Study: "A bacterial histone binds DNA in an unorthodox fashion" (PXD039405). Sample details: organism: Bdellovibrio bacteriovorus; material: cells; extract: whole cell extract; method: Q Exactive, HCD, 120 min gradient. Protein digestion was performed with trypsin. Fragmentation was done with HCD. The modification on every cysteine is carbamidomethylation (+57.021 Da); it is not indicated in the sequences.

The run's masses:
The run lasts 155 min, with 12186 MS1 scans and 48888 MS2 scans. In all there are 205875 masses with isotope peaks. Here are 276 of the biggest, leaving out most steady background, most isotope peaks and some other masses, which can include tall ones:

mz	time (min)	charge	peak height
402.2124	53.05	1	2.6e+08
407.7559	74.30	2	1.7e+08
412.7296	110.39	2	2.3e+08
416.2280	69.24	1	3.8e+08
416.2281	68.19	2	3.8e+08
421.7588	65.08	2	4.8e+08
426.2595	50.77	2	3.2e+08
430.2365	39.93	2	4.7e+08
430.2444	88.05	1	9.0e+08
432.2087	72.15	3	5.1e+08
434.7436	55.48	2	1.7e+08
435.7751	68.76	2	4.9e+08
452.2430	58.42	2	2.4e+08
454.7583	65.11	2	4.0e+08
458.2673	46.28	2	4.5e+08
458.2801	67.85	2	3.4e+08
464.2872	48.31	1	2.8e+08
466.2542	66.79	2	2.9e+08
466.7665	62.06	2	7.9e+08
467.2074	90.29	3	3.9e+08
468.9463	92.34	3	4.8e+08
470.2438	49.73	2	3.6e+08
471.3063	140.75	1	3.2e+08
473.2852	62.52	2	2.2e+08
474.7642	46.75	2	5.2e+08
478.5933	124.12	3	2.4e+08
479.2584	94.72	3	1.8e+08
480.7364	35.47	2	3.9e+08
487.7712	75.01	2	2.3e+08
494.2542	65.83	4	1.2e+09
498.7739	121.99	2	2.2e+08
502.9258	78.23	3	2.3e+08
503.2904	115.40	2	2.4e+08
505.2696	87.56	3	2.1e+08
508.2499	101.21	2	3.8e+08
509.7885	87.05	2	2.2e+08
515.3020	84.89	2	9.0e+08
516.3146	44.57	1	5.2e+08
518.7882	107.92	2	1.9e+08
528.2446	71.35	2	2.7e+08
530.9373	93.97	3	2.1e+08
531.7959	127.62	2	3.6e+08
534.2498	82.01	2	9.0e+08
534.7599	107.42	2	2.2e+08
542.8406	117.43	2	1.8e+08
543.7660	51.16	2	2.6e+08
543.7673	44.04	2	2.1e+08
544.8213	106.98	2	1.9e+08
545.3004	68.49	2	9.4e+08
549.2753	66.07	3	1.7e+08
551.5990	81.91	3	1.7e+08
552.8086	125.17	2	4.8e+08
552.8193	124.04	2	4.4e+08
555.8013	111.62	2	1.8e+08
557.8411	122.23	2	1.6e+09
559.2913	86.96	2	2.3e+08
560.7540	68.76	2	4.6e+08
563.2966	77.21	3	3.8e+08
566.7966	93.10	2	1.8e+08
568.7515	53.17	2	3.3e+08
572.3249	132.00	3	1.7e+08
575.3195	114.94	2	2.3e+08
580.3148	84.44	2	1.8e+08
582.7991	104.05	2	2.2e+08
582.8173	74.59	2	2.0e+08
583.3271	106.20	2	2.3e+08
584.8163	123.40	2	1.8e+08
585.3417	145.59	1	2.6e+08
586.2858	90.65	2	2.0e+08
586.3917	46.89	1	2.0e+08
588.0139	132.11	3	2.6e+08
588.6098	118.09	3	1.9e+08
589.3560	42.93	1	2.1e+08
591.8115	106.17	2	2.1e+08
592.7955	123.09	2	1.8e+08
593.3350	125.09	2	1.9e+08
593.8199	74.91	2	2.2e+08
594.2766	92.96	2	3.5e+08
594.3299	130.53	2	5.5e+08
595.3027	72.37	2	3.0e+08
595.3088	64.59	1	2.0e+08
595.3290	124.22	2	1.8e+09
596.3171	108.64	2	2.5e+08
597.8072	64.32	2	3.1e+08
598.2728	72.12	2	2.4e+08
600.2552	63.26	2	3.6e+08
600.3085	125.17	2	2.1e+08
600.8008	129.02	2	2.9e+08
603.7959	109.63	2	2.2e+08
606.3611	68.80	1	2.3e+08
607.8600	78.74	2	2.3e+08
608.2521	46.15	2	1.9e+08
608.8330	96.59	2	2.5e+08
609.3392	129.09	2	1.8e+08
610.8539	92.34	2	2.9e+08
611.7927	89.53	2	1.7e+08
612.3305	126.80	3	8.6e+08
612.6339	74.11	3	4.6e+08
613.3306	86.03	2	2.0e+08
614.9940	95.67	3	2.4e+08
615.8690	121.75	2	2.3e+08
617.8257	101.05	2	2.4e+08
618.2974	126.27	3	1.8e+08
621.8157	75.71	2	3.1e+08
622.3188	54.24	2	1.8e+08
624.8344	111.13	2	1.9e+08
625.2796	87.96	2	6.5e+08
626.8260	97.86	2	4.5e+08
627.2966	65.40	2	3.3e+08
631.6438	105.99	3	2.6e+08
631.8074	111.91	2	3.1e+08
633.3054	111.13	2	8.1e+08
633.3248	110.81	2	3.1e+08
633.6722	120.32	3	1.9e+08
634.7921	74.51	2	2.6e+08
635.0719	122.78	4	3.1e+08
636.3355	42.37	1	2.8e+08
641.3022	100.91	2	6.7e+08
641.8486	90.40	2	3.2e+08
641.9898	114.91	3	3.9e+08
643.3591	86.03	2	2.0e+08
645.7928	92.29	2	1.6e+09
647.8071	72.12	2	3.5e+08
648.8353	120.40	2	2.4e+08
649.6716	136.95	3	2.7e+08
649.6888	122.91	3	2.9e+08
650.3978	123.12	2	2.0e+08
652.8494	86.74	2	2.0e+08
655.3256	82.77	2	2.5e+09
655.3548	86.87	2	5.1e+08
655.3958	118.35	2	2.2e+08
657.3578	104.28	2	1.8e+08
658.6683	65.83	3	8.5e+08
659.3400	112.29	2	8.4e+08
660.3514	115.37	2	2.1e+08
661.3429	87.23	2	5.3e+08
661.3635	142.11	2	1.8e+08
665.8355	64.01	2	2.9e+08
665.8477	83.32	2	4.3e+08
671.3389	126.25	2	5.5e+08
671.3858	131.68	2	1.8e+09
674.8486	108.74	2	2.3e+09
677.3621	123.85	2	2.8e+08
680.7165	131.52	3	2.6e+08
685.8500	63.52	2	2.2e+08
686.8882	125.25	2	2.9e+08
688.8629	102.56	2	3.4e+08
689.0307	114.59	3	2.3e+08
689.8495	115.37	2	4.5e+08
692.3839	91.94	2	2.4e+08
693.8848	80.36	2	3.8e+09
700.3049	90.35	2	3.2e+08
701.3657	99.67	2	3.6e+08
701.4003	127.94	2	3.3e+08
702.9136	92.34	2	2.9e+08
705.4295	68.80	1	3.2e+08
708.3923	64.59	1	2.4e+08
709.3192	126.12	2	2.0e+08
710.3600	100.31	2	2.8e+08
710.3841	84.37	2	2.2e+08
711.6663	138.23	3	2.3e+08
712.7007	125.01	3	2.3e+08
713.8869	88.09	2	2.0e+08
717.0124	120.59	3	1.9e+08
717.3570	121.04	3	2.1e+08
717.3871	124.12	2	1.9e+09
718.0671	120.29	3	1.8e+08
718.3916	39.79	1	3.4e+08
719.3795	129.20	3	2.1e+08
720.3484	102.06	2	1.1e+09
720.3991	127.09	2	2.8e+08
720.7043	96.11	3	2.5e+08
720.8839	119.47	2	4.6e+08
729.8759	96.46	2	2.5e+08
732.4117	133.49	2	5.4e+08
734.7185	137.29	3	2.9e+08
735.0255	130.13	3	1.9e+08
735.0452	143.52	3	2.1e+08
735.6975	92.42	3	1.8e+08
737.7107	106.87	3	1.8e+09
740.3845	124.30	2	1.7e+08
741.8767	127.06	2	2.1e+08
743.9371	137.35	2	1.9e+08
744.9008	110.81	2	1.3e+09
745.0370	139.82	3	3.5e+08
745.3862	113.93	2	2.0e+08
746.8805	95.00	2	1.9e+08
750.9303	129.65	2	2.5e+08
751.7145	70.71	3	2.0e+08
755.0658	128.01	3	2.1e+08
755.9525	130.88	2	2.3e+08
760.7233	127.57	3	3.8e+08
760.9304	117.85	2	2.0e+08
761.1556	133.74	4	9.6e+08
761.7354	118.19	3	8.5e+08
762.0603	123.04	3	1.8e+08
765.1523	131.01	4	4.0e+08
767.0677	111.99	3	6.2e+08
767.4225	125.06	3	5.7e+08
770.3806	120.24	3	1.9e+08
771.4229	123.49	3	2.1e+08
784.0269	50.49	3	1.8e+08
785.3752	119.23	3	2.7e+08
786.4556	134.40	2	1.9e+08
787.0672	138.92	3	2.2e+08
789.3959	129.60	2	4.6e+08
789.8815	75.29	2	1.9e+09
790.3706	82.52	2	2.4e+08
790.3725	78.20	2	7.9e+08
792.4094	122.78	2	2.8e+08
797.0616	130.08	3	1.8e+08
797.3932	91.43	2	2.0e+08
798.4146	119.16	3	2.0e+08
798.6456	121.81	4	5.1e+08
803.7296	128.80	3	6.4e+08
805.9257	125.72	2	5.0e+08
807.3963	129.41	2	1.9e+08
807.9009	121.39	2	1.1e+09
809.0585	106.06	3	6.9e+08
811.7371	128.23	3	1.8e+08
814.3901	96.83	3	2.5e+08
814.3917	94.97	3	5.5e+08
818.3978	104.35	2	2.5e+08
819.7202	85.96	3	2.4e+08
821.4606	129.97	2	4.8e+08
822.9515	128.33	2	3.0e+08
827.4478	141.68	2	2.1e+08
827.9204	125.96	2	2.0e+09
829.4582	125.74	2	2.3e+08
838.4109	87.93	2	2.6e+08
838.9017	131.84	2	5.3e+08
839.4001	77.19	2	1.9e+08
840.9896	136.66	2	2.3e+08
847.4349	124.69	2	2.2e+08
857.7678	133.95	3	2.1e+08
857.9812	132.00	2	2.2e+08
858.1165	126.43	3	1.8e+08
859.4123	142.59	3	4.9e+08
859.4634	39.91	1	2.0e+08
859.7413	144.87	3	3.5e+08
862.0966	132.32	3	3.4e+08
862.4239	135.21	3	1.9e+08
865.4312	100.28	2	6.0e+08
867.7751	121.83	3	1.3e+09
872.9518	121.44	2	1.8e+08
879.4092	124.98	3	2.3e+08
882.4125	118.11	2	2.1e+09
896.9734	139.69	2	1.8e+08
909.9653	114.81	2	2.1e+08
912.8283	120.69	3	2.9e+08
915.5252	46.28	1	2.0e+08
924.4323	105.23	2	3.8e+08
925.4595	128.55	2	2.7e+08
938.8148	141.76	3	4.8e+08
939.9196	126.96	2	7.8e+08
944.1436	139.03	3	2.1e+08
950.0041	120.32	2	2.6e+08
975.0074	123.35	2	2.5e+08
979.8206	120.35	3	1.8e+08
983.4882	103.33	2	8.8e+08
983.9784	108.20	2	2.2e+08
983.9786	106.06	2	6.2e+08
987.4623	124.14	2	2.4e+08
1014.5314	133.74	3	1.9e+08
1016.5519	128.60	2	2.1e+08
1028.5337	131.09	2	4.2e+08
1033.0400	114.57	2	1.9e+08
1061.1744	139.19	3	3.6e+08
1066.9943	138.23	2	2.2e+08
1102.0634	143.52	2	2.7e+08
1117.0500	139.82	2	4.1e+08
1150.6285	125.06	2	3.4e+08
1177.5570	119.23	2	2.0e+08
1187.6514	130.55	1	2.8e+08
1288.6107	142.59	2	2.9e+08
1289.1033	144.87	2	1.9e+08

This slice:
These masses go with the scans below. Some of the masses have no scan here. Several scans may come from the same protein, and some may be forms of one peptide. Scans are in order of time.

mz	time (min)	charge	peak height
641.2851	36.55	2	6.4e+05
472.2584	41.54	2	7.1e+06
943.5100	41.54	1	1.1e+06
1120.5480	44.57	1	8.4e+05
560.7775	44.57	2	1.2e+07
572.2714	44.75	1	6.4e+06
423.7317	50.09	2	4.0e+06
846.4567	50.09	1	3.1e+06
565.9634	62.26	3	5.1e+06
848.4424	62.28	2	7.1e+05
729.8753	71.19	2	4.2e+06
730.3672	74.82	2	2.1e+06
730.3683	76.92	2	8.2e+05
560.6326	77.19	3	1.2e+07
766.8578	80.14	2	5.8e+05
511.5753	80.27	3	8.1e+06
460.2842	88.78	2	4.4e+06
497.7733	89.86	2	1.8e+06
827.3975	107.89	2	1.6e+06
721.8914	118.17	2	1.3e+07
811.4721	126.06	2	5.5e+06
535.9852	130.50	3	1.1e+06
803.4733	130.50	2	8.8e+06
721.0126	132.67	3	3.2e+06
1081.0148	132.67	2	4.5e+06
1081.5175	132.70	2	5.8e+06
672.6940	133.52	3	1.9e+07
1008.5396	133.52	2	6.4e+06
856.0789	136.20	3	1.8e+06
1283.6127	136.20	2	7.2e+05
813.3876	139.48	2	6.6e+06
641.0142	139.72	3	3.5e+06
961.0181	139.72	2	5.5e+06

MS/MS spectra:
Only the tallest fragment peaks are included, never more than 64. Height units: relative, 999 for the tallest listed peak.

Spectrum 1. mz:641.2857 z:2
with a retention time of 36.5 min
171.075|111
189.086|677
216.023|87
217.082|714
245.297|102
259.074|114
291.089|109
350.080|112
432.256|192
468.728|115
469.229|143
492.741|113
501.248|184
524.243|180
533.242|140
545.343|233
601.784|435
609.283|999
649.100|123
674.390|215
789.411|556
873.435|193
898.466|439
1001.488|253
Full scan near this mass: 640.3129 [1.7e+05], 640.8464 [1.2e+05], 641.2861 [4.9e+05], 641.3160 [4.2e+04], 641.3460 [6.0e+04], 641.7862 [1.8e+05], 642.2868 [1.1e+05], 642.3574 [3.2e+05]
Suggested sequence: SEEM(+15.99)DELREK
Probability: 0.99
From: Lon protease 2 (lon2, Q6MGP8)
Annotation: {"189.086": "a2", "217.082": "b2", "432.256": "y3", "468.728": "y7²⁺", "501.248": "y8-CH4SO²⁺", "524.243": "y8-H2O²⁺", "533.242": "y8²⁺", "545.343": "y4", "609.283": "precursor-CH4SO²⁺", "674.390": "y5", "789.411": "y6", "1001.488": "y8-CH4SO"}

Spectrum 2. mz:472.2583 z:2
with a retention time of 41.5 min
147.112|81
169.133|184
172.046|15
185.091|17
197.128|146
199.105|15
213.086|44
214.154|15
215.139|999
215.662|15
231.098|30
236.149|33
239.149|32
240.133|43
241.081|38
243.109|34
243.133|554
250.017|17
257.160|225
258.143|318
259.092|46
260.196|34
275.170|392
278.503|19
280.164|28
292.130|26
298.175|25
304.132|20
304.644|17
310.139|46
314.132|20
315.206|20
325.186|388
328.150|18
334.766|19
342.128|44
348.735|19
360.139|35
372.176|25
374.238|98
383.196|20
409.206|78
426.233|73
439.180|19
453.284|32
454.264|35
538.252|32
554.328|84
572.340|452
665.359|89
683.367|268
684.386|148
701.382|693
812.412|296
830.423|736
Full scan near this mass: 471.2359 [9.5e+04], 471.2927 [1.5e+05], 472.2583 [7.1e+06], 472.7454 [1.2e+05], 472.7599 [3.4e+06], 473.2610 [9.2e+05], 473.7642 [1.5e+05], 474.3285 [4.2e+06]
Suggested sequence: IEETPVQK
Probability: 0.99
From: Lon protease 2 (lon2, Q6MGP8)
Annotation: {"147.112": "y1", "169.133": "int PV-CO", "197.128": "int PV", "199.105": "int TP", "213.086": "int ET-H2O", "215.139": "a2", "231.098": "int ET", "236.149": "y4²⁺", "241.081": "int EE-H2O", "243.133": "b2", "257.160": "y2-H2O", "258.143": "y2-NH3", "259.092": "int EE", "275.170": "y2", "280.164": "int TPV-H2O", "298.175": "int TPV", "310.139": "int ETP-H2O", "325.186": "int PVQ", "328.150": "int ETP", "342.128": "int EET-H2O", "360.139": "int EET", "372.176": "b3", "374.238": "y3", "426.233": "int TPVQ", "454.264": "y4-NH3", "554.328": "y5-H2O", "572.340": "y5", "683.367": "y6-H2O", "701.382": "y6", "812.412": "y7-H2O", "830.423": "y7"}

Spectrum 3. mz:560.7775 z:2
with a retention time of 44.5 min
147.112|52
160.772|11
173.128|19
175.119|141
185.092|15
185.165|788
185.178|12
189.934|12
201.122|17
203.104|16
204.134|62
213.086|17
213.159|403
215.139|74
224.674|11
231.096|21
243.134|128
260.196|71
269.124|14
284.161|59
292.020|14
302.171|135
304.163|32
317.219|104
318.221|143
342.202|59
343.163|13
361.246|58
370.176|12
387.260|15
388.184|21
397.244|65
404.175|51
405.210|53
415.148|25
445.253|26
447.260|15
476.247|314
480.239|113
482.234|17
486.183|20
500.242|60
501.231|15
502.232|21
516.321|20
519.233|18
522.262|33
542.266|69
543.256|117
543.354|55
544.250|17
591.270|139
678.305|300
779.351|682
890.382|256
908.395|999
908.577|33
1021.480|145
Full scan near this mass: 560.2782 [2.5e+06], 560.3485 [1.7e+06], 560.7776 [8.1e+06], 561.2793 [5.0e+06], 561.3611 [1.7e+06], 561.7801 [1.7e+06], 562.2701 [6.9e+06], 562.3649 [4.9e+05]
Suggested sequence: VLETSDATER
Probability: 0.99
From: Lon protease 2 (lon2, Q6MGP8)
Annotation: {"175.119": "y1", "185.165": "a2", "203.104": "int ET-CO", "213.086": "int ET-H2O", "213.159": "b2", "215.139": "int LE-CO", "231.096": "int ET", "243.134": "int LE", "304.163": "y2", "342.202": "b3", "388.184": "y3-NH3", "405.210": "y3", "476.247": "y4", "591.270": "y5", "678.305": "y6", "779.351": "y7", "890.382": "y8-H2O", "908.395": "y8", "1021.480": "y9"}

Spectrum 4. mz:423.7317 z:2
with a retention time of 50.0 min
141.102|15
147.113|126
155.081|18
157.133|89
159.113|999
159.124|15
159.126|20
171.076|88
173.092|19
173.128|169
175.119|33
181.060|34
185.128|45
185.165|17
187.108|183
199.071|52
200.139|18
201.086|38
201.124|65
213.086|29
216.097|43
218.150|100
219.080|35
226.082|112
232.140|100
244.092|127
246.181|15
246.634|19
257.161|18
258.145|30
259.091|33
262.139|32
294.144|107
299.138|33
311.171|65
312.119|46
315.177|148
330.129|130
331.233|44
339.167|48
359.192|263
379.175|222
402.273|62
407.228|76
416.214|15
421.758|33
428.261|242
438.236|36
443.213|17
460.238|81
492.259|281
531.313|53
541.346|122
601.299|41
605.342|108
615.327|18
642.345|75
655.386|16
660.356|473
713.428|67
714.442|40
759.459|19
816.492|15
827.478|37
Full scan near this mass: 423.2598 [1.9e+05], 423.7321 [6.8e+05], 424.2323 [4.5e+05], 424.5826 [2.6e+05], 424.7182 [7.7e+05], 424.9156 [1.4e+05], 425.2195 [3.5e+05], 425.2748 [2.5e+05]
Suggested sequence: SVEEALAK
Probability: 0.99
From: Lon protease 2 (lon2, Q6MGP8)
Annotation: {"147.113": "y1", "159.113": "a2", "187.108": "b2", "200.139": "y2-H2O", "201.124": "y2-NH3", "218.150": "y2", "312.119": "int EEA-H2O", "330.129": "int EEA", "331.233": "y3", "402.273": "y4", "443.213": "int EEAL", "531.313": "y5", "642.345": "y6-H2O", "660.356": "y6"}

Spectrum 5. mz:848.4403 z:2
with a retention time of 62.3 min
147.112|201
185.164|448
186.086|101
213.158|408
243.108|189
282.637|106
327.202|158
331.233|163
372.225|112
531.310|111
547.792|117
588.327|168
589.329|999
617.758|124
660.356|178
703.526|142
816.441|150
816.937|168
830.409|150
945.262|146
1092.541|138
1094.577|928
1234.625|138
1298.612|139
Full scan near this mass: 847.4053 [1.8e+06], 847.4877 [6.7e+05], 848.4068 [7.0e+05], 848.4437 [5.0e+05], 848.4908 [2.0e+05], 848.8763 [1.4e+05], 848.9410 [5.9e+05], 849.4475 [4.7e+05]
Suggested sequence: LVNAGM(+15.99)PTHVEAEALK
Probability: 0.90
From: Lon protease 2 (lon2, Q6MGP8)
Annotation: {"147.112": "y1", "185.164": "a2", "186.086": "int NA", "213.158": "b2", "243.108": "int NAG", "327.202": "b3", "331.233": "y3", "531.310": "y5", "547.792": "y10²⁺", "660.356": "y6", "816.441": "precursor-CH4SO²⁺", "816.937": "precursor-CH4SO²⁺ isotope", "1094.577": "y10"}

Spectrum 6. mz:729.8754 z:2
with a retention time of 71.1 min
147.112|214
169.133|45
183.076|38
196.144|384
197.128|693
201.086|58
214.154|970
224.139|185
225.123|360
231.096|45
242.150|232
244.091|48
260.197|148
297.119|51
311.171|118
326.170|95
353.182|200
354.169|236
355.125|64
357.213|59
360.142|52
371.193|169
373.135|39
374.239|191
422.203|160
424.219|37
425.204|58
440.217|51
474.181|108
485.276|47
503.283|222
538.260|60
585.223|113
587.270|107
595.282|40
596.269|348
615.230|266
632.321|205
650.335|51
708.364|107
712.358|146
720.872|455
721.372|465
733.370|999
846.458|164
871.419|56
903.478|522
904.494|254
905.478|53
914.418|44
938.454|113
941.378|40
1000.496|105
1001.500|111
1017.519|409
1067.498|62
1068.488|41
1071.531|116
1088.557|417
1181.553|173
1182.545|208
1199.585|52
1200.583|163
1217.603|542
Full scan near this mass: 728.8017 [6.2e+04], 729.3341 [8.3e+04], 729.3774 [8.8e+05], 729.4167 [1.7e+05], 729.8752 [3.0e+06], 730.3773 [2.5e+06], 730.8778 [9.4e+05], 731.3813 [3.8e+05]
Suggested sequence: QIEANGITEENIK
Probability: 0.99
From: Lon protease 2 (lon2, Q6MGP8)
Annotation: {"147.112": "y1", "183.076": "int EA-H2O", "201.086": "int EA", "214.154": "a2", "224.139": "b2-H2O", "225.123": "b2-NH3", "231.096": "int TE", "242.150": "b2", "244.091": "int EN", "260.197": "y2", "353.182": "b3-H2O", "354.169": "b3-NH3", "355.125": "int EEN-H2O", "357.213": "y3-NH3", "360.142": "int TEE", "371.193": "b3", "373.135": "int EEN", "374.239": "y3", "424.219": "b4-H2O", "425.204": "b4-NH3", "474.181": "int TEEN", "485.276": "y4-H2O", "503.283": "y4", "538.260": "b5-H2O", "595.282": "b6-H2O", "596.269": "b6-NH3", "632.321": "y5", "708.364": "b7-H2O", "720.872": "precursor-H2O²⁺", "721.372": "precursor-H2O²⁺ isotope", "733.370": "y6", "846.458": "y7", "903.478": "y8", "938.454": "b9-H2O", "1000.496": "y9-NH3", "1001.500": "y9-NH3 isotope", "1017.519": "y9", "1067.498": "b10-H2O", "1068.488": "b10-NH3", "1071.531": "y10-NH3", "1088.557": "y10", "1181.553": "b11-H2O", "1199.585": "y11-H2O", "1200.583": "y11-NH3", "1217.603": "y11"}

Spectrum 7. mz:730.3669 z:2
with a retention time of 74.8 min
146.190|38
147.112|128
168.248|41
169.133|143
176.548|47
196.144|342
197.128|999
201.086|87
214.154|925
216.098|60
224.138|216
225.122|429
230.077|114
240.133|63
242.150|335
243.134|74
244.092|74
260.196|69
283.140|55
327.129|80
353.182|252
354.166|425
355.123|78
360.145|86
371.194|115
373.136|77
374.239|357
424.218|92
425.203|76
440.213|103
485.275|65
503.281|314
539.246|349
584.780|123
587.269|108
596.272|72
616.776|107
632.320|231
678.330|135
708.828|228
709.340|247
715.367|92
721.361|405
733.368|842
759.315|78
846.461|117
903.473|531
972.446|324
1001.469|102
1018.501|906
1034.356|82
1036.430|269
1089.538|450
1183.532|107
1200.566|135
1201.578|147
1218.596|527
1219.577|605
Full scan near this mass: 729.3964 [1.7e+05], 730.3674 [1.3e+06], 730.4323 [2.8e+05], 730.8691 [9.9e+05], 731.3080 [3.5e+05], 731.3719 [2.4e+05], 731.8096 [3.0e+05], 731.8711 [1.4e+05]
Against scan 6, this peptide measures about 0.98 Da heavier. Recurring here: scan 6's y1, y2, y3, y4, y5, y6, y7 and y8. Shifted by that mass: scan 6's y9 to 1018.501, y10 to 1089.538, y11 to 1218.596.
Suggested sequence: QIEAN(+0.98)GITEENIK
Probability: 0.99
From: Lon protease 2 (lon2, Q6MGP8)
Annotation: {"147.112": "y1", "201.086": "int EA", "214.154": "a2", "216.098": "int EN-CO", "224.138": "b2-H2O", "225.122": "b2-NH3", "242.150": "b2", "243.134": "int IE", "244.092": "int EN", "260.196": "y2", "353.182": "b3-H2O", "354.166": "b3-NH3", "355.123": "int EEN-H2O", "371.194": "b3", "373.136": "int EEN", "374.239": "y3", "424.218": "b4-H2O", "425.203": "b4-NH3", "485.275": "y4-H2O", "503.281": "y4", "539.246": "b5-H2O", "596.272": "b6-H2O", "632.320": "y5", "709.340": "b7-H2O", "715.367": "y6-H2O", "721.361": "precursor-H2O²⁺", "733.368": "y6", "846.461": "y7", "903.473": "y8", "1001.469": "y9-NH3", "1018.501": "y9", "1089.538": "y10", "1200.566": "y11-H2O", "1201.578": "y11-H2O isotope", "1218.596": "y11"}

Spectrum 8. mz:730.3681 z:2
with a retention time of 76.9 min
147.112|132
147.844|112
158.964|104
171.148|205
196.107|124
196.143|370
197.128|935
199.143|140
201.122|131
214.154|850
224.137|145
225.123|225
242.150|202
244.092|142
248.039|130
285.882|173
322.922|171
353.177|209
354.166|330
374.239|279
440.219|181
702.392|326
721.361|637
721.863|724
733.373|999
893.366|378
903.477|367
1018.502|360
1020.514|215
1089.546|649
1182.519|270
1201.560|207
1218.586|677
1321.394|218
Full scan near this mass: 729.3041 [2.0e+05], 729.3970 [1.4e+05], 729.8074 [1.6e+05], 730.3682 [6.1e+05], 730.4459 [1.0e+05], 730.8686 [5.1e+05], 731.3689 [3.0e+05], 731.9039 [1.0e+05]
The same precursor as scan 7, but 2 min later. The peaks in common include that scan's b2, y1, y3, y6, y8, y9, y10 and y11.
Suggested sequence: QIEAN(+0.98)GITEENIK
Probability: 0.99
From: Lon protease 2 (lon2, Q6MGP8)
Annotation: {"147.112": "y1", "214.154": "a2", "224.137": "b2-H2O", "225.123": "b2-NH3", "242.150": "b2", "244.092": "int EN", "353.177": "b3-H2O", "354.166": "b3-NH3", "374.239": "y3", "721.361": "precursor-H2O²⁺", "721.863": "precursor-H2O²⁺ isotope", "733.373": "y6", "903.477": "y8", "1018.502": "y9", "1089.546": "y10", "1182.519": "b11-H2O", "1201.560": "y11-NH3", "1218.586": "y11"}

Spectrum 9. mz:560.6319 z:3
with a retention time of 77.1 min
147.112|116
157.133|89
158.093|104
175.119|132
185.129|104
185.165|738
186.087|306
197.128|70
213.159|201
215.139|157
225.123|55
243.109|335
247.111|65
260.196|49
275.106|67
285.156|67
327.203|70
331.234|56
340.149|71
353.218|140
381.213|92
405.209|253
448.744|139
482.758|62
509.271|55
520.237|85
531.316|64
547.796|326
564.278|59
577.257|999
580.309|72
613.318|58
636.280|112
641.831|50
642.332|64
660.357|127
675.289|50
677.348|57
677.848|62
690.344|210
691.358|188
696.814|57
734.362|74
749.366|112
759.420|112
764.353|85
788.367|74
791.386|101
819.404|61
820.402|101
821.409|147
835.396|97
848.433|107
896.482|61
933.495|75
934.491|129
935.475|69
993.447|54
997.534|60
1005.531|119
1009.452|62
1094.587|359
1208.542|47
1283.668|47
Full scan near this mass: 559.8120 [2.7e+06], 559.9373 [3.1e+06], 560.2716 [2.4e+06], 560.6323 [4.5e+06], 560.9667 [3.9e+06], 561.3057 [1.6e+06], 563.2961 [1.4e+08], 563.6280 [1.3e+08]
Compared with scan 5, the neutral mass is about 15.99 Da lighter. Recurring here: scan 5's b2, b3, y1, y3, y5, y6, y10 and y10²⁺.
Suggested sequence: LVNAGMPTHVEAEALK
Probability: 0.99
From: Lon protease 2 (lon2, Q6MGP8)
Annotation: {"147.112": "y1", "185.165": "a2", "213.159": "b2", "243.109": "int NAG", "260.196": "y2", "285.156": "int VNA", "327.203": "b3", "331.234": "y3", "381.213": "b4-NH3", "448.744": "y8²⁺", "531.316": "y5", "547.796": "y10²⁺", "564.278": "int PTHVE", "613.318": "y11²⁺", "641.831": "y12²⁺", "642.332": "y12²⁺ isotope", "660.357": "y6", "677.348": "y13²⁺", "677.848": "y13²⁺ isotope", "734.362": "y14²⁺", "759.420": "y7", "896.482": "y8", "997.534": "y9", "1094.587": "y10"}

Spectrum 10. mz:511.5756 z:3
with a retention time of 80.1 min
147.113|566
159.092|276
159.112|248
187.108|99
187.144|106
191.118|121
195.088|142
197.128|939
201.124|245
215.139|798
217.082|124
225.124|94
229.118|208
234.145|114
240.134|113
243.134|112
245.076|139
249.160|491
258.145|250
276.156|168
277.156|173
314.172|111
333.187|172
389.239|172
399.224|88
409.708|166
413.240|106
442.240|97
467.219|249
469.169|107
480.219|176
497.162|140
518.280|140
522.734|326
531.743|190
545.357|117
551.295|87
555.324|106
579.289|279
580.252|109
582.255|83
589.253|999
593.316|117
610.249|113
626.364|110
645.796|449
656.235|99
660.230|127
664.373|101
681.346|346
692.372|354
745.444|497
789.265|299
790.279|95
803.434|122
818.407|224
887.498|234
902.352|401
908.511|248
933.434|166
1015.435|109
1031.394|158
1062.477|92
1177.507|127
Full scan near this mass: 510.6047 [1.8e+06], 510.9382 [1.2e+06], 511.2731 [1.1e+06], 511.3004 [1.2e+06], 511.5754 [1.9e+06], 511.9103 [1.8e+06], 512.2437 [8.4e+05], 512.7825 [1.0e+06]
Suggested sequence: EILDEDHYELEK
Probability: 0.99
From: Lon protease 2 (lon2, Q6MGP8)
Annotation: {"147.113": "y1", "201.124": "int LD-CO", "215.139": "a2", "217.082": "int DE-CO", "225.124": "b2-H2O", "229.118": "int LD", "243.134": "b2", "245.076": "int DE", "258.145": "y2-H2O", "276.156": "y2", "389.239": "y3", "409.708": "y6²⁺", "467.219": "y7²⁺", "497.162": "int DEDH", "518.280": "y4", "522.734": "y8-H2O²⁺", "531.743": "y8²⁺", "580.252": "y9-H2O²⁺", "589.253": "y9²⁺", "645.796": "y10²⁺", "681.346": "y5", "818.407": "y6", "933.434": "y7", "1015.435": "b8", "1062.477": "y8", "1177.507": "y9"}

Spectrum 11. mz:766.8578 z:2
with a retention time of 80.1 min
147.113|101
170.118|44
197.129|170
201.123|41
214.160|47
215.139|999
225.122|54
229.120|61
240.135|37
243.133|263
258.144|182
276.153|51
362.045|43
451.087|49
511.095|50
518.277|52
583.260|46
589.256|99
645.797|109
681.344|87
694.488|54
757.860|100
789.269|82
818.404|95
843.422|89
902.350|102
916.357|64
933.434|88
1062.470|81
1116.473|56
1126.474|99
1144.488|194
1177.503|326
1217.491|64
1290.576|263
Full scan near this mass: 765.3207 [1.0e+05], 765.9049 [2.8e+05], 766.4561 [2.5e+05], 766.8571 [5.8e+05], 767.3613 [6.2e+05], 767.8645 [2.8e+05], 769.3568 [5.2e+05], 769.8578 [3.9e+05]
Same neutral mass as scan 10, in a different charge state and at about the same time. Recurring here: scan 10's y4, y5, y6, y7, y8, y9, y9²⁺ and y10²⁺.
Suggested sequence: EILDEDHYELEK
Probability: 0.99
From: Lon protease 2 (lon2, Q6MGP8)
Annotation: {"147.113": "y1", "201.123": "int LD-CO", "215.139": "a2", "225.122": "b2-H2O", "229.120": "int LD", "243.133": "b2", "258.144": "y2-H2O", "276.153": "y2", "518.277": "y4", "589.256": "y9²⁺", "645.797": "y10²⁺", "681.344": "y5", "757.860": "precursor-H2O²⁺", "818.404": "y6", "933.434": "y7", "1062.470": "y8", "1126.474": "b9-H2O", "1144.488": "b9", "1177.503": "y9", "1290.576": "y10"}

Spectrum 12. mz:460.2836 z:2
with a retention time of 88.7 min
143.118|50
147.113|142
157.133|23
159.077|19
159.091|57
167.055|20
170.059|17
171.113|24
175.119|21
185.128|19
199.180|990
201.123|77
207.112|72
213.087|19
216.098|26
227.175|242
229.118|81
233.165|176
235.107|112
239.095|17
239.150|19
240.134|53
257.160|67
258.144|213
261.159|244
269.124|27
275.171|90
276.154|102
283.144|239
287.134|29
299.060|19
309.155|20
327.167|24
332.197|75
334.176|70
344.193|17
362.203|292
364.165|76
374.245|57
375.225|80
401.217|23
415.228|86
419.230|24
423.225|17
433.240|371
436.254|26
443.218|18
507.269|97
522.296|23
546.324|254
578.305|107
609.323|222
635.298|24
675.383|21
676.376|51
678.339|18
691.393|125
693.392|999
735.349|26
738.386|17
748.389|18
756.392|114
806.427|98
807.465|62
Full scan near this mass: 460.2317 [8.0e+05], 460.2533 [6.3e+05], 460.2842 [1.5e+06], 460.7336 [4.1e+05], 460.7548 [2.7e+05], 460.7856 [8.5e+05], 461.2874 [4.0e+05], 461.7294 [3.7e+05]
Suggested sequence: LIFLASQK
Probability: 0.99
From: Lon protease 2 (lon2, Q6MGP8)
Annotation: {"147.113": "y1", "157.133": "int LA-CO", "159.077": "int AS", "185.128": "int LA", "199.180": "a2", "216.098": "int SQ", "227.175": "b2", "233.165": "int IF-CO", "257.160": "y2-H2O", "258.144": "y2-NH3", "261.159": "int IF", "269.124": "int ASQ-H2O", "275.171": "y2", "287.134": "int ASQ", "332.197": "int FLA", "344.193": "y3-H2O", "362.203": "y3", "374.245": "b3", "415.228": "y4-H2O", "419.230": "int FLAS", "433.240": "y4", "546.324": "y5", "675.383": "y6-H2O", "693.392": "y6"}
Another precursor seems to contribute: YFSFVEK, charge 2, m/z 460.23; its peaks: y2 276.154, y3 375.225, y4 522.296, y5 609.323, y6 756.392

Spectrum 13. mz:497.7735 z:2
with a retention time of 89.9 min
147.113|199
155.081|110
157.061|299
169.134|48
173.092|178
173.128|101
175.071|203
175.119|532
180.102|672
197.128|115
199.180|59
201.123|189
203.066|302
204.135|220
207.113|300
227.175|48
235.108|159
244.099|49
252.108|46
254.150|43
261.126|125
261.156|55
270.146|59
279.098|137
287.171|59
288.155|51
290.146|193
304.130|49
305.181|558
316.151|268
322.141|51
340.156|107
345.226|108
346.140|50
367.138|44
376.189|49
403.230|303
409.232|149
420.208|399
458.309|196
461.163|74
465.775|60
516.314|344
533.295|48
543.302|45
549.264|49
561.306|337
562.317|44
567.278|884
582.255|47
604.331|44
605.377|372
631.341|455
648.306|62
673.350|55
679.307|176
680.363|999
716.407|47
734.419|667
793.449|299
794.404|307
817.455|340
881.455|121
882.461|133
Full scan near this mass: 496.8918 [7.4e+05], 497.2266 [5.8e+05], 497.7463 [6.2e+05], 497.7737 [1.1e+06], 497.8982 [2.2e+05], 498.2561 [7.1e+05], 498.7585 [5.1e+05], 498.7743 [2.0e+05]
Suggested sequence: IM(+15.99)EFLAVR
Probability: 0.99
From: Lon protease 2 (lon2, Q6MGP8)
Annotation: {"175.119": "y1", "197.128": "b2-CH4SO", "261.126": "b2", "345.226": "y3", "458.309": "y4", "465.775": "precursor-CH4SO²⁺", "605.377": "y5", "716.407": "y6-H2O", "734.419": "y6", "817.455": "y7-CH4SO", "881.455": "y7", "882.461": "y7 isotope"}
Another precursor seems to contribute: EAYDILDR, charge 2, m/z 497.75; its peaks: y2 290.146, y3 403.230, y4 516.314, y5 631.341, y6 794.404

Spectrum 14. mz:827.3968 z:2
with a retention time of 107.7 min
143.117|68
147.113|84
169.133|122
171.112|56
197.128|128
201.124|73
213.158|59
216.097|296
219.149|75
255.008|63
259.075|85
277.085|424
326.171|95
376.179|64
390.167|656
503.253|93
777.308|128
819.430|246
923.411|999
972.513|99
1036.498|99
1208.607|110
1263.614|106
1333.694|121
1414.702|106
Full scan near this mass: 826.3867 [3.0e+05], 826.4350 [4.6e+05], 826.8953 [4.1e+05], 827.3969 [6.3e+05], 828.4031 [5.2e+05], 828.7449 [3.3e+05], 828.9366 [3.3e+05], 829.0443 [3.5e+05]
Suggested sequence: M(+15.99)EILNIPGYTENDK selected as M+1
Probability: 0.99
From: Lon protease 2 (lon2, Q6MGP8)
Annotation: {"147.113": "y1", "259.075": "b2-H2O", "277.085": "b2", "326.171": "b3-CH4SO", "376.179": "y3", "390.167": "b3", "503.253": "b4", "923.411": "y8", "1036.498": "y9", "1263.614": "y11"}

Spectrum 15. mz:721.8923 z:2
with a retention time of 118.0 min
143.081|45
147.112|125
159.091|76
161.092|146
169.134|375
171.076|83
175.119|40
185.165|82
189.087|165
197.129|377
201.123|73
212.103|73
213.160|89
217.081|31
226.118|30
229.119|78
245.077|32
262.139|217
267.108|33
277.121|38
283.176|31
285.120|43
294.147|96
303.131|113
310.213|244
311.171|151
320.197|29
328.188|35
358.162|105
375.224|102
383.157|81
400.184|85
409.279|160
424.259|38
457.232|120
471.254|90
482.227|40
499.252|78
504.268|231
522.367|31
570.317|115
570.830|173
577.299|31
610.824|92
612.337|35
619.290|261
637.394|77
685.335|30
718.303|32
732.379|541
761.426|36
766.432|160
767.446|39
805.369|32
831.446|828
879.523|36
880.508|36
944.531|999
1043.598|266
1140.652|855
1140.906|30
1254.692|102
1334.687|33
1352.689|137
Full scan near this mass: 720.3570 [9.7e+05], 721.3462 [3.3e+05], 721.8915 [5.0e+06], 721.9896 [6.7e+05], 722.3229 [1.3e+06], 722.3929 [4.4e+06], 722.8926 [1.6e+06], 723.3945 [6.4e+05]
Suggested sequence: TSNPVIVLDEIDK
Probability: 0.99
From: Lon protease 2 (lon2, Q6MGP8)
Annotation: {"147.112": "y1", "161.092": "a2", "169.134": "int PV-CO", "171.076": "b2-H2O", "185.165": "int VI-CO", "189.087": "b2", "197.129": "int PV", "201.123": "int LD-CO", "212.103": "int NP", "213.160": "int VI", "217.081": "int DE-CO", "229.119": "int LD", "245.077": "int DE", "262.139": "y2", "285.120": "b3-H2O", "303.131": "b3", "310.213": "int PVI", "311.171": "int NPV", "328.188": "int VLD", "358.162": "int LDE", "375.224": "y3", "383.157": "b4-NH3", "400.184": "b4", "409.279": "int PVIV", "424.259": "int NPVI", "457.232": "int VLDE", "471.254": "a5", "482.227": "b5-NH3", "499.252": "b5", "504.268": "y4", "522.367": "int PVIVL", "570.830": "y10²⁺", "612.337": "b6", "619.290": "y5", "637.394": "int PVIVLD", "732.379": "y6", "831.446": "y7", "944.531": "y8", "1043.598": "y9", "1140.652": "y10", "1254.692": "y11"}

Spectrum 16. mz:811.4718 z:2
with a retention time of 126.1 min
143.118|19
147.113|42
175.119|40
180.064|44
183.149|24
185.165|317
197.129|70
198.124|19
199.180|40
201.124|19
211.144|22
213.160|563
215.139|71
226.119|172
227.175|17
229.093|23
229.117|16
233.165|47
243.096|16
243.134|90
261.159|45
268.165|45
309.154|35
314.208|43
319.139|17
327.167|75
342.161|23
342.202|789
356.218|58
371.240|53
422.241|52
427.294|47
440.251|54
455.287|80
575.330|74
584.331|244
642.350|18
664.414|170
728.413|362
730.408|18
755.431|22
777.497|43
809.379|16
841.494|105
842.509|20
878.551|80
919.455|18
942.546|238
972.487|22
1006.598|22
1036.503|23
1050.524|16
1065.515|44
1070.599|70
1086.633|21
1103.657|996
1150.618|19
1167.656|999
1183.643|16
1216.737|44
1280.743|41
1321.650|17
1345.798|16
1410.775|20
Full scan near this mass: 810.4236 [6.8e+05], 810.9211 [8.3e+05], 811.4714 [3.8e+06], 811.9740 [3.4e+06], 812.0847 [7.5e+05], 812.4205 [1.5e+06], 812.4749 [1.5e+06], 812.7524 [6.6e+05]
Suggested sequence: VLEIPQTLPM(+15.99)LPVR
Probability: 0.99
From: Lon protease 2 (lon2, Q6MGP8)
Annotation: {"175.119": "y1", "183.149": "int IP-CO", "185.165": "a2", "197.129": "int PV", "198.124": "int PQ-CO", "211.144": "int IP", "213.160": "b2", "215.139": "int TL", "226.119": "int PQ", "243.134": "int LE", "309.154": "int PQT-H2O", "314.208": "a3", "327.167": "int PQT", "342.202": "b3", "356.218": "int LEI", "371.240": "y3", "427.294": "a4", "440.251": "int IPQT", "455.287": "b4", "575.330": "y10-H2O²⁺", "584.331": "y10²⁺", "664.414": "y6-CH4SO", "728.413": "y6", "777.497": "y7-CH4SO", "841.494": "y7", "878.551": "y8-CH4SO", "942.546": "y8", "1006.598": "y9-CH4SO", "1070.599": "y9", "1103.657": "y10-CH4SO", "1167.656": "y10", "1216.737": "y11-CH4SO", "1280.743": "y11"}

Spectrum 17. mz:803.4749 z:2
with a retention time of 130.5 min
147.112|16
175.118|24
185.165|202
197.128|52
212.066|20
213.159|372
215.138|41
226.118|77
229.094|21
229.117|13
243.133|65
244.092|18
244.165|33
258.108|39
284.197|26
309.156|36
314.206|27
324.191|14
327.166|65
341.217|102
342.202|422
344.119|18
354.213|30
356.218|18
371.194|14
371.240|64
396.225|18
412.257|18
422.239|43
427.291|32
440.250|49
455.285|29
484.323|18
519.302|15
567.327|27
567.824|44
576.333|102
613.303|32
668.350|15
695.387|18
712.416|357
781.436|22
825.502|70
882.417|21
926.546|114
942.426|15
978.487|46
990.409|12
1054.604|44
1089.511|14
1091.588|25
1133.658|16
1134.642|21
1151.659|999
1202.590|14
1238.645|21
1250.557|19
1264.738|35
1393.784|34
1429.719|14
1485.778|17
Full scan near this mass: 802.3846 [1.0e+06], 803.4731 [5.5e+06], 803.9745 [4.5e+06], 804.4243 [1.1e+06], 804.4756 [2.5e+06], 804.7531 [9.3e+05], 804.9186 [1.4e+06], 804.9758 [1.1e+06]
Compared with scan 16, the neutral mass is about 15.99 Da lighter. Shared peaks include that scan's b2, b3, b4, y1 and y3. Shifted by that mass: scan 16's y6 to 712.416, y7 to 825.502, y8 to 926.546, y9 to 1054.604, y10 to 1151.659.
Suggested sequence: VLEIPQTLPMLPVR
Probability: 0.99
From: Lon protease 2 (lon2, Q6MGP8)
Annotation: {"175.118": "y1", "185.165": "a2", "197.128": "int PV", "213.159": "b2", "215.138": "int TL", "226.118": "int PQ", "243.133": "int LE", "309.156": "int PQT-H2O", "314.206": "a3", "324.191": "b3-H2O", "327.166": "int PQT", "342.202": "b3", "354.213": "y3-NH3", "356.218": "int LEI", "371.240": "y3", "427.291": "a4", "440.250": "int IPQT", "455.285": "b4", "484.323": "y4", "567.327": "y10-H2O²⁺", "567.824": "y10-NH3²⁺", "576.333": "y10²⁺", "695.387": "y6-NH3", "712.416": "y6", "825.502": "y7", "926.546": "y8", "1054.604": "y9", "1133.658": "y10-H2O", "1134.642": "y10-NH3", "1151.659": "y10", "1264.738": "y11", "1393.784": "y12"}

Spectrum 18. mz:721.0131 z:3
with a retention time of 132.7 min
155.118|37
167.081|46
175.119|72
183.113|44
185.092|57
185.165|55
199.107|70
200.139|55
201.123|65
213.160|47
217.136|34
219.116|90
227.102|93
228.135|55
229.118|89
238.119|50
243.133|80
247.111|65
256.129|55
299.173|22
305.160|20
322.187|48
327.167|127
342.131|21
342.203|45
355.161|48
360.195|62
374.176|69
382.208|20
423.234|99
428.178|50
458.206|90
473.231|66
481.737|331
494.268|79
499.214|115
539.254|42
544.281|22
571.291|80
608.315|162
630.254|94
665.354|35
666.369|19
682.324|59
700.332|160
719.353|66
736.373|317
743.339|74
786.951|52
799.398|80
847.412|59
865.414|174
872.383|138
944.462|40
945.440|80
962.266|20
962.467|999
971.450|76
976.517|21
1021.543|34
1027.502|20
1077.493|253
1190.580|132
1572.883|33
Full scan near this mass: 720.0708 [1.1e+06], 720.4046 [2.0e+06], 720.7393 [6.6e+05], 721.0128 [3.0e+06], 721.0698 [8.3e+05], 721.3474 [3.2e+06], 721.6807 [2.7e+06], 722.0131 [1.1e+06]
Suggested sequence: GDPSAAMLEVLDPEQNATFR
Probability: 0.99
From: Lon protease 2 (lon2, Q6MGP8)
Annotation: {"167.081": "int PS-H2O", "175.119": "y1", "185.092": "int PS", "185.165": "int VL-CO", "199.107": "int PE-CO", "201.123": "int EV-CO", "213.160": "int VL", "227.102": "int PE", "229.118": "int EV", "238.119": "int PSA-H2O", "243.133": "int LE", "256.129": "int PSA", "305.160": "y2-NH3", "322.187": "y2", "327.167": "int PSAA", "342.131": "int DPE", "342.203": "int LEV", "355.161": "int PEQ", "374.176": "int MLE", "423.234": "y3", "428.178": "b5", "458.206": "int PSAAM", "481.737": "y8²⁺", "494.268": "y4", "499.214": "b6", "539.254": "y9²⁺", "571.291": "int PSAAML", "608.315": "y5", "630.254": "b7", "719.353": "y6-NH3", "736.373": "y6", "743.339": "b8", "847.412": "y7-H2O", "865.414": "y7", "872.383": "b9", "944.462": "y8-H2O", "945.440": "y8-NH3", "962.467": "y8", "971.450": "b10", "1077.493": "y9", "1190.580": "y10"}

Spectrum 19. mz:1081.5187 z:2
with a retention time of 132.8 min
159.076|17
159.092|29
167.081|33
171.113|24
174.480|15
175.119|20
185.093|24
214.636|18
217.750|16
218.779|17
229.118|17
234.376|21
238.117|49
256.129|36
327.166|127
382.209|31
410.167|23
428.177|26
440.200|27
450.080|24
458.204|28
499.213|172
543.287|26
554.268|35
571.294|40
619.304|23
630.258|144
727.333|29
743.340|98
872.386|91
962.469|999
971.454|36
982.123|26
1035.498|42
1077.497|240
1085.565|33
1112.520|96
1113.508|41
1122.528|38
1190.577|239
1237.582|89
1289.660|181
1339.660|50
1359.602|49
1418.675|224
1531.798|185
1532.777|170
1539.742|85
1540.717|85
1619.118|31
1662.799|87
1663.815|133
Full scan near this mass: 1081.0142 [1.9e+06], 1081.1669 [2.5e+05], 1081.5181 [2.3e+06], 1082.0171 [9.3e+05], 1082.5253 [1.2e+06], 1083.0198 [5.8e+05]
Suggested sequence: GDPSAAMLEVLDPEQNATFR selected as M+1
Probability: 0.90
From: Lon protease 2 (lon2, Q6MGP8)
Annotation: {"159.076": "int SA", "167.081": "int PS-H2O", "175.119": "y1", "185.093": "int PS", "229.118": "int EV", "238.117": "int PSA-H2O", "256.129": "int PSA", "327.166": "int PSAA", "410.167": "b5-H2O", "428.177": "b5", "458.204": "int PSAAM", "499.213": "b6", "571.294": "int PSAAML", "630.258": "b7", "743.340": "b8", "872.386": "b9", "962.469": "y8", "971.454": "b10", "1077.497": "y9", "1190.577": "y10", "1289.660": "y11", "1418.675": "y12", "1531.798": "y13", "1662.799": "y14", "1663.815": "y14 isotope"}

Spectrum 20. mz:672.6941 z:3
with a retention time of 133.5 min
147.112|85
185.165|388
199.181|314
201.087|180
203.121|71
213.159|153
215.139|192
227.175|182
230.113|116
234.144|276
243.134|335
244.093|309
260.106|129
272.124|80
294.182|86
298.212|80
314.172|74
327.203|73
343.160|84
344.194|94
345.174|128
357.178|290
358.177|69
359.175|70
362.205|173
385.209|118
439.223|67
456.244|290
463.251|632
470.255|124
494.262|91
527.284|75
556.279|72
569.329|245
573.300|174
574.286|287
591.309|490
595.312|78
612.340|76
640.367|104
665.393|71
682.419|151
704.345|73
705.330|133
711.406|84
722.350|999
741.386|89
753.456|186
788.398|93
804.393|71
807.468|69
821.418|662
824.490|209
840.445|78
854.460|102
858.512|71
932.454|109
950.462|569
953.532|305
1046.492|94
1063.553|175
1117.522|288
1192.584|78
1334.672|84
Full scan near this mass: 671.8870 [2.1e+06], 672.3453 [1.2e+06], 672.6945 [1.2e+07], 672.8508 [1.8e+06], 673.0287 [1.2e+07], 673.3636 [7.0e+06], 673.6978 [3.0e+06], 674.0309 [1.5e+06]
Suggested sequence: LVNEILAAELEVMQTQSK
Probability: 0.99
From: Lon protease 2 (lon2, Q6MGP8)
Annotation: {"147.112": "y1", "185.165": "a2", "199.181": "int IL-CO", "201.087": "int AE", "213.159": "b2", "215.139": "int EI-CO", "227.175": "int IL", "230.113": "int QT", "234.144": "y2", "243.134": "int EI", "244.093": "int NE", "260.106": "int MQ", "272.124": "int AAE", "298.212": "int ILA", "314.172": "int AEL", "327.203": "b3", "343.160": "int VNE", "344.194": "y3-H2O", "345.174": "y3-NH3", "357.178": "int NEI", "359.175": "int VMQ", "362.205": "y3", "385.209": "int LAAE", "439.223": "b4-NH3", "456.244": "b4", "463.251": "y4", "569.329": "b5", "573.300": "y5-H2O", "574.286": "y5-NH3", "591.309": "y5", "665.393": "b6-NH3", "682.419": "b6", "704.345": "y6-H2O", "705.330": "y6-NH3", "722.350": "y6", "753.456": "b7", "804.393": "y7-NH3", "807.468": "b8-NH3", "821.418": "y7", "824.490": "b8", "932.454": "y8-H2O", "950.462": "y8", "953.532": "b9", "1063.553": "y9", "1192.584": "y10", "1334.672": "y12"}

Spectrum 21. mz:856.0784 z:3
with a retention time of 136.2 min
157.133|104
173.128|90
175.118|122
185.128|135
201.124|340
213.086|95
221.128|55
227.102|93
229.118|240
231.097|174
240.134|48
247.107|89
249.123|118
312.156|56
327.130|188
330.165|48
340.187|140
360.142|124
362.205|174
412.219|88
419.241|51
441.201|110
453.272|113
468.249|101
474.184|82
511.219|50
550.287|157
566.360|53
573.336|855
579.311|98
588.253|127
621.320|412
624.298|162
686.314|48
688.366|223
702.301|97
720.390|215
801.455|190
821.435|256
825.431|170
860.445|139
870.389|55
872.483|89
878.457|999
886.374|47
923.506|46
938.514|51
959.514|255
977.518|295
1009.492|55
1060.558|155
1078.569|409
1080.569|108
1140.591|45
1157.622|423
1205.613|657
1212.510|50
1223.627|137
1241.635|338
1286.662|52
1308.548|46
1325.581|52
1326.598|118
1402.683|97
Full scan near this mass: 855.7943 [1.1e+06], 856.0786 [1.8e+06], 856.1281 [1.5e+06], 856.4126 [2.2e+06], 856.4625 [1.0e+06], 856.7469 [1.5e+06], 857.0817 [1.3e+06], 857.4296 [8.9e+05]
Suggested sequence: DITEENPSPDNIYTVGTVAMIMR
Probability: 0.99
From: Lon protease 2 (lon2, Q6MGP8)
Annotation: {"175.118": "y1", "201.124": "a2", "213.086": "int PD", "229.118": "b2", "231.097": "int TE", "312.156": "b3-H2O", "327.130": "int PDN", "330.165": "b3", "360.142": "int TEE", "419.241": "y3", "441.201": "b4-H2O", "474.184": "int TEEN", "550.287": "y4", "588.253": "b5", "621.320": "y5", "624.298": "int PSPDNI", "702.301": "b6", "720.390": "y6", "821.435": "y7", "860.445": "y8-H2O", "878.457": "y8", "886.374": "b8", "959.514": "y9-H2O", "977.518": "y9", "1060.558": "y10-H2O", "1078.569": "y10", "1212.510": "b11", "1223.627": "y11-H2O", "1241.635": "y11", "1308.548": "b12-NH3", "1325.581": "b12"}
Another precursor seems to contribute: ALATEPEILLLDEPTSALDPISTR, charge 3, m/z 855.79; its peaks: b2 185.128, y5 573.336, b8 825.431, y8 872.483, b9 938.514, y12 1286.662

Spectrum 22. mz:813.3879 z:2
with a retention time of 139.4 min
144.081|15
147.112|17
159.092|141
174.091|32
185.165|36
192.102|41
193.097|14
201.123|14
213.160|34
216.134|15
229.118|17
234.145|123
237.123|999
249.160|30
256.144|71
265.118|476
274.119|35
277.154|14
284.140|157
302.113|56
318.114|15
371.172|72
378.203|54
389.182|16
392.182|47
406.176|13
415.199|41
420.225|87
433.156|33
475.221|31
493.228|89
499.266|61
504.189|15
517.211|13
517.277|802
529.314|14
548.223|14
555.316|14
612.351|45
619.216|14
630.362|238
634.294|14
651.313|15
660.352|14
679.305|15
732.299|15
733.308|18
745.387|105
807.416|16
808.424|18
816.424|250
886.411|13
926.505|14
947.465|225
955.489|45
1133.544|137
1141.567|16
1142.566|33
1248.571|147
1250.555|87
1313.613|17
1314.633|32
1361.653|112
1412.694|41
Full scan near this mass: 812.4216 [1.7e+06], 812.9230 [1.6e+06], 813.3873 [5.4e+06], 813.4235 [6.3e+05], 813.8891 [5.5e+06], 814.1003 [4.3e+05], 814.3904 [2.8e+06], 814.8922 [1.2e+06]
Suggested sequence: TYLDWMADLPWSK
Probability: 0.99
From: Lon protease 2 (lon2, Q6MGP8)
Annotation: {"147.112": "y1", "159.092": "W immonium", "201.123": "int LD-CO", "216.134": "y2-H2O", "229.118": "int LD", "234.145": "y2", "237.123": "a2", "249.160": "int YL-CO", "256.144": "int PW-CO", "265.118": "b2", "274.119": "int WS", "277.154": "int YL", "284.140": "int PW", "302.113": "int DW", "371.172": "int PWS", "378.203": "b3", "392.182": "int YLD", "415.199": "int LDW", "420.225": "y3", "433.156": "int DWM", "475.221": "b4-H2O", "493.228": "b4", "499.266": "y4-H2O", "504.189": "int DWMA", "517.277": "y4", "612.351": "y5-H2O", "630.362": "y5", "651.313": "a5", "679.305": "b5", "745.387": "y6", "816.424": "y7", "947.465": "y8", "1133.544": "y9", "1248.571": "y10", "1361.653": "y11"}

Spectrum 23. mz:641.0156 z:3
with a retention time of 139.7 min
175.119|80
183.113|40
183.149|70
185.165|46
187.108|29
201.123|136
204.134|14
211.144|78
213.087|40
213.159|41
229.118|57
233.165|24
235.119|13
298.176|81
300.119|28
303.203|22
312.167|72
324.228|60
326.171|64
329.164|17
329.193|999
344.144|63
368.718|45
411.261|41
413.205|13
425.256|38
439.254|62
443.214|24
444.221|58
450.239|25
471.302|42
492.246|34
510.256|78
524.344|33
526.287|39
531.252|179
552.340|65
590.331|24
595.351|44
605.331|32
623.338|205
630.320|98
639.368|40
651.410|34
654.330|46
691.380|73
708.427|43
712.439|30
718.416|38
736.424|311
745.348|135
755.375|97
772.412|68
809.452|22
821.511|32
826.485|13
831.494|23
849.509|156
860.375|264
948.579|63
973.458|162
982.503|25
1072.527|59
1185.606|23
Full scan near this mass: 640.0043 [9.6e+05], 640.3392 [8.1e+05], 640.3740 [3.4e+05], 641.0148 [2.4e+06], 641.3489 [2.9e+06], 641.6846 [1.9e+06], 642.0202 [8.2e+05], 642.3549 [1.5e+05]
Suggested sequence: PLSPDILLVLDDVSDPGR
Probability: 0.99
From: Lon protease 2 (lon2, Q6MGP8)
Annotation: {"175.119": "y1", "183.113": "int LS-H2O", "183.149": "a2", "185.165": "int LV-CO", "187.108": "int VS", "201.123": "int LS", "211.144": "b2", "213.087": "int PD", "213.159": "int LV", "229.118": "int DI", "298.176": "b3", "300.119": "int SPD", "312.167": "y3-NH3", "326.171": "int PDI", "329.193": "y3", "344.144": "int LDD", "413.205": "int LSPD", "439.254": "int PDIL", "443.214": "int VLDD", "444.221": "y4", "492.246": "b5-H2O", "510.256": "b5", "531.252": "y5", "552.340": "int PDILL", "605.331": "b6-H2O", "623.338": "b6", "630.320": "y6", "651.410": "int PDILLV", "708.427": "a7", "718.416": "b7-H2O", "736.424": "b7", "745.348": "y7", "821.511": "a8", "831.494": "b8-H2O", "849.509": "b8", "860.375": "y8", "948.579": "b9", "973.458": "y9", "1072.527": "y10", "1185.606": "y11"}

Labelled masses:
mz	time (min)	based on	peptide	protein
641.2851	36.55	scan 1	SEEM(+15.99)DELREK	lon2
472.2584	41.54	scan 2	IEETPVQK	lon2
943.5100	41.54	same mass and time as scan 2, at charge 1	IEETPVQK	lon2
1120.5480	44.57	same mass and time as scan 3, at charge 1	VLETSDATER	lon2
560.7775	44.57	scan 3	VLETSDATER	lon2
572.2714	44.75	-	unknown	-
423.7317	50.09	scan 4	SVEEALAK	lon2
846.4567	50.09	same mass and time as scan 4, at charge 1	SVEEALAK	lon2
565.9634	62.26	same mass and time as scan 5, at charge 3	LVNAGM(+15.99)PTHVEAEALK	lon2
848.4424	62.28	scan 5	LVNAGM(+15.99)PTHVEAEALK	lon2
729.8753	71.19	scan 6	QIEANGITEENIK	lon2
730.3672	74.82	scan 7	QIEAN(+0.98)GITEENIK	lon2
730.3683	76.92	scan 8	QIEAN(+0.98)GITEENIK	lon2
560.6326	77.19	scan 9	LVNAGMPTHVEAEALK	lon2
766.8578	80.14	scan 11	EILDEDHYELEK	lon2
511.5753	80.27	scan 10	EILDEDHYELEK	lon2
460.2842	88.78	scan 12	LIFLASQK	lon2
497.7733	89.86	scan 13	IM(+15.99)EFLAVR	lon2
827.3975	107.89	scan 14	M(+15.99)EILNIPGYTENDK selected as M+1	lon2
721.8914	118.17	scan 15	TSNPVIVLDEIDK	lon2
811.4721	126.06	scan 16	VLEIPQTLPM(+15.99)LPVR	lon2
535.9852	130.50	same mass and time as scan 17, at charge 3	VLEIPQTLPMLPVR	lon2
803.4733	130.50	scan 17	VLEIPQTLPMLPVR	lon2
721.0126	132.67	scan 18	GDPSAAMLEVLDPEQNATFR	lon2
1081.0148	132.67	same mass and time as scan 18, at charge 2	GDPSAAMLEVLDPEQNATFR	lon2
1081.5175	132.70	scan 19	GDPSAAMLEVLDPEQNATFR selected as M+1	lon2
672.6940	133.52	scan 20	LVNEILAAELEVMQTQSK	lon2
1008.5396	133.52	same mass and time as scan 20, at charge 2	LVNEILAAELEVMQTQSK	lon2
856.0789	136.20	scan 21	DITEENPSPDNIYTVGTVAMIMR	lon2
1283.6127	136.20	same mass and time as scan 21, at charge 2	DITEENPSPDNIYTVGTVAMIMR	lon2
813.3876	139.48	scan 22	TYLDWMADLPWSK	lon2
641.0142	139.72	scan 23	PLSPDILLVLDDVSDPGR	lon2
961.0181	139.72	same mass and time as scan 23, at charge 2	PLSPDILLVLDDVSDPGR	lon2

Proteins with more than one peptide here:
- Scans 1, 2, 3, 4, 5, 6, 7, 8, 9, 10, 11, 12, 13, 14, 15, 16, 17, 18, 19, 20, 21, 22 and 23: 17 peptides of Lon protease 2 (lon2, Q6MGP8). These scans cover residues 7-20, 42-49, 52-82, 120-127, 152-169, 188-197, 200-217, 253-278, 298-310, 323-334, 339-346, 420-432, 439-458, 491-504 and 516-528 of its 801 residues.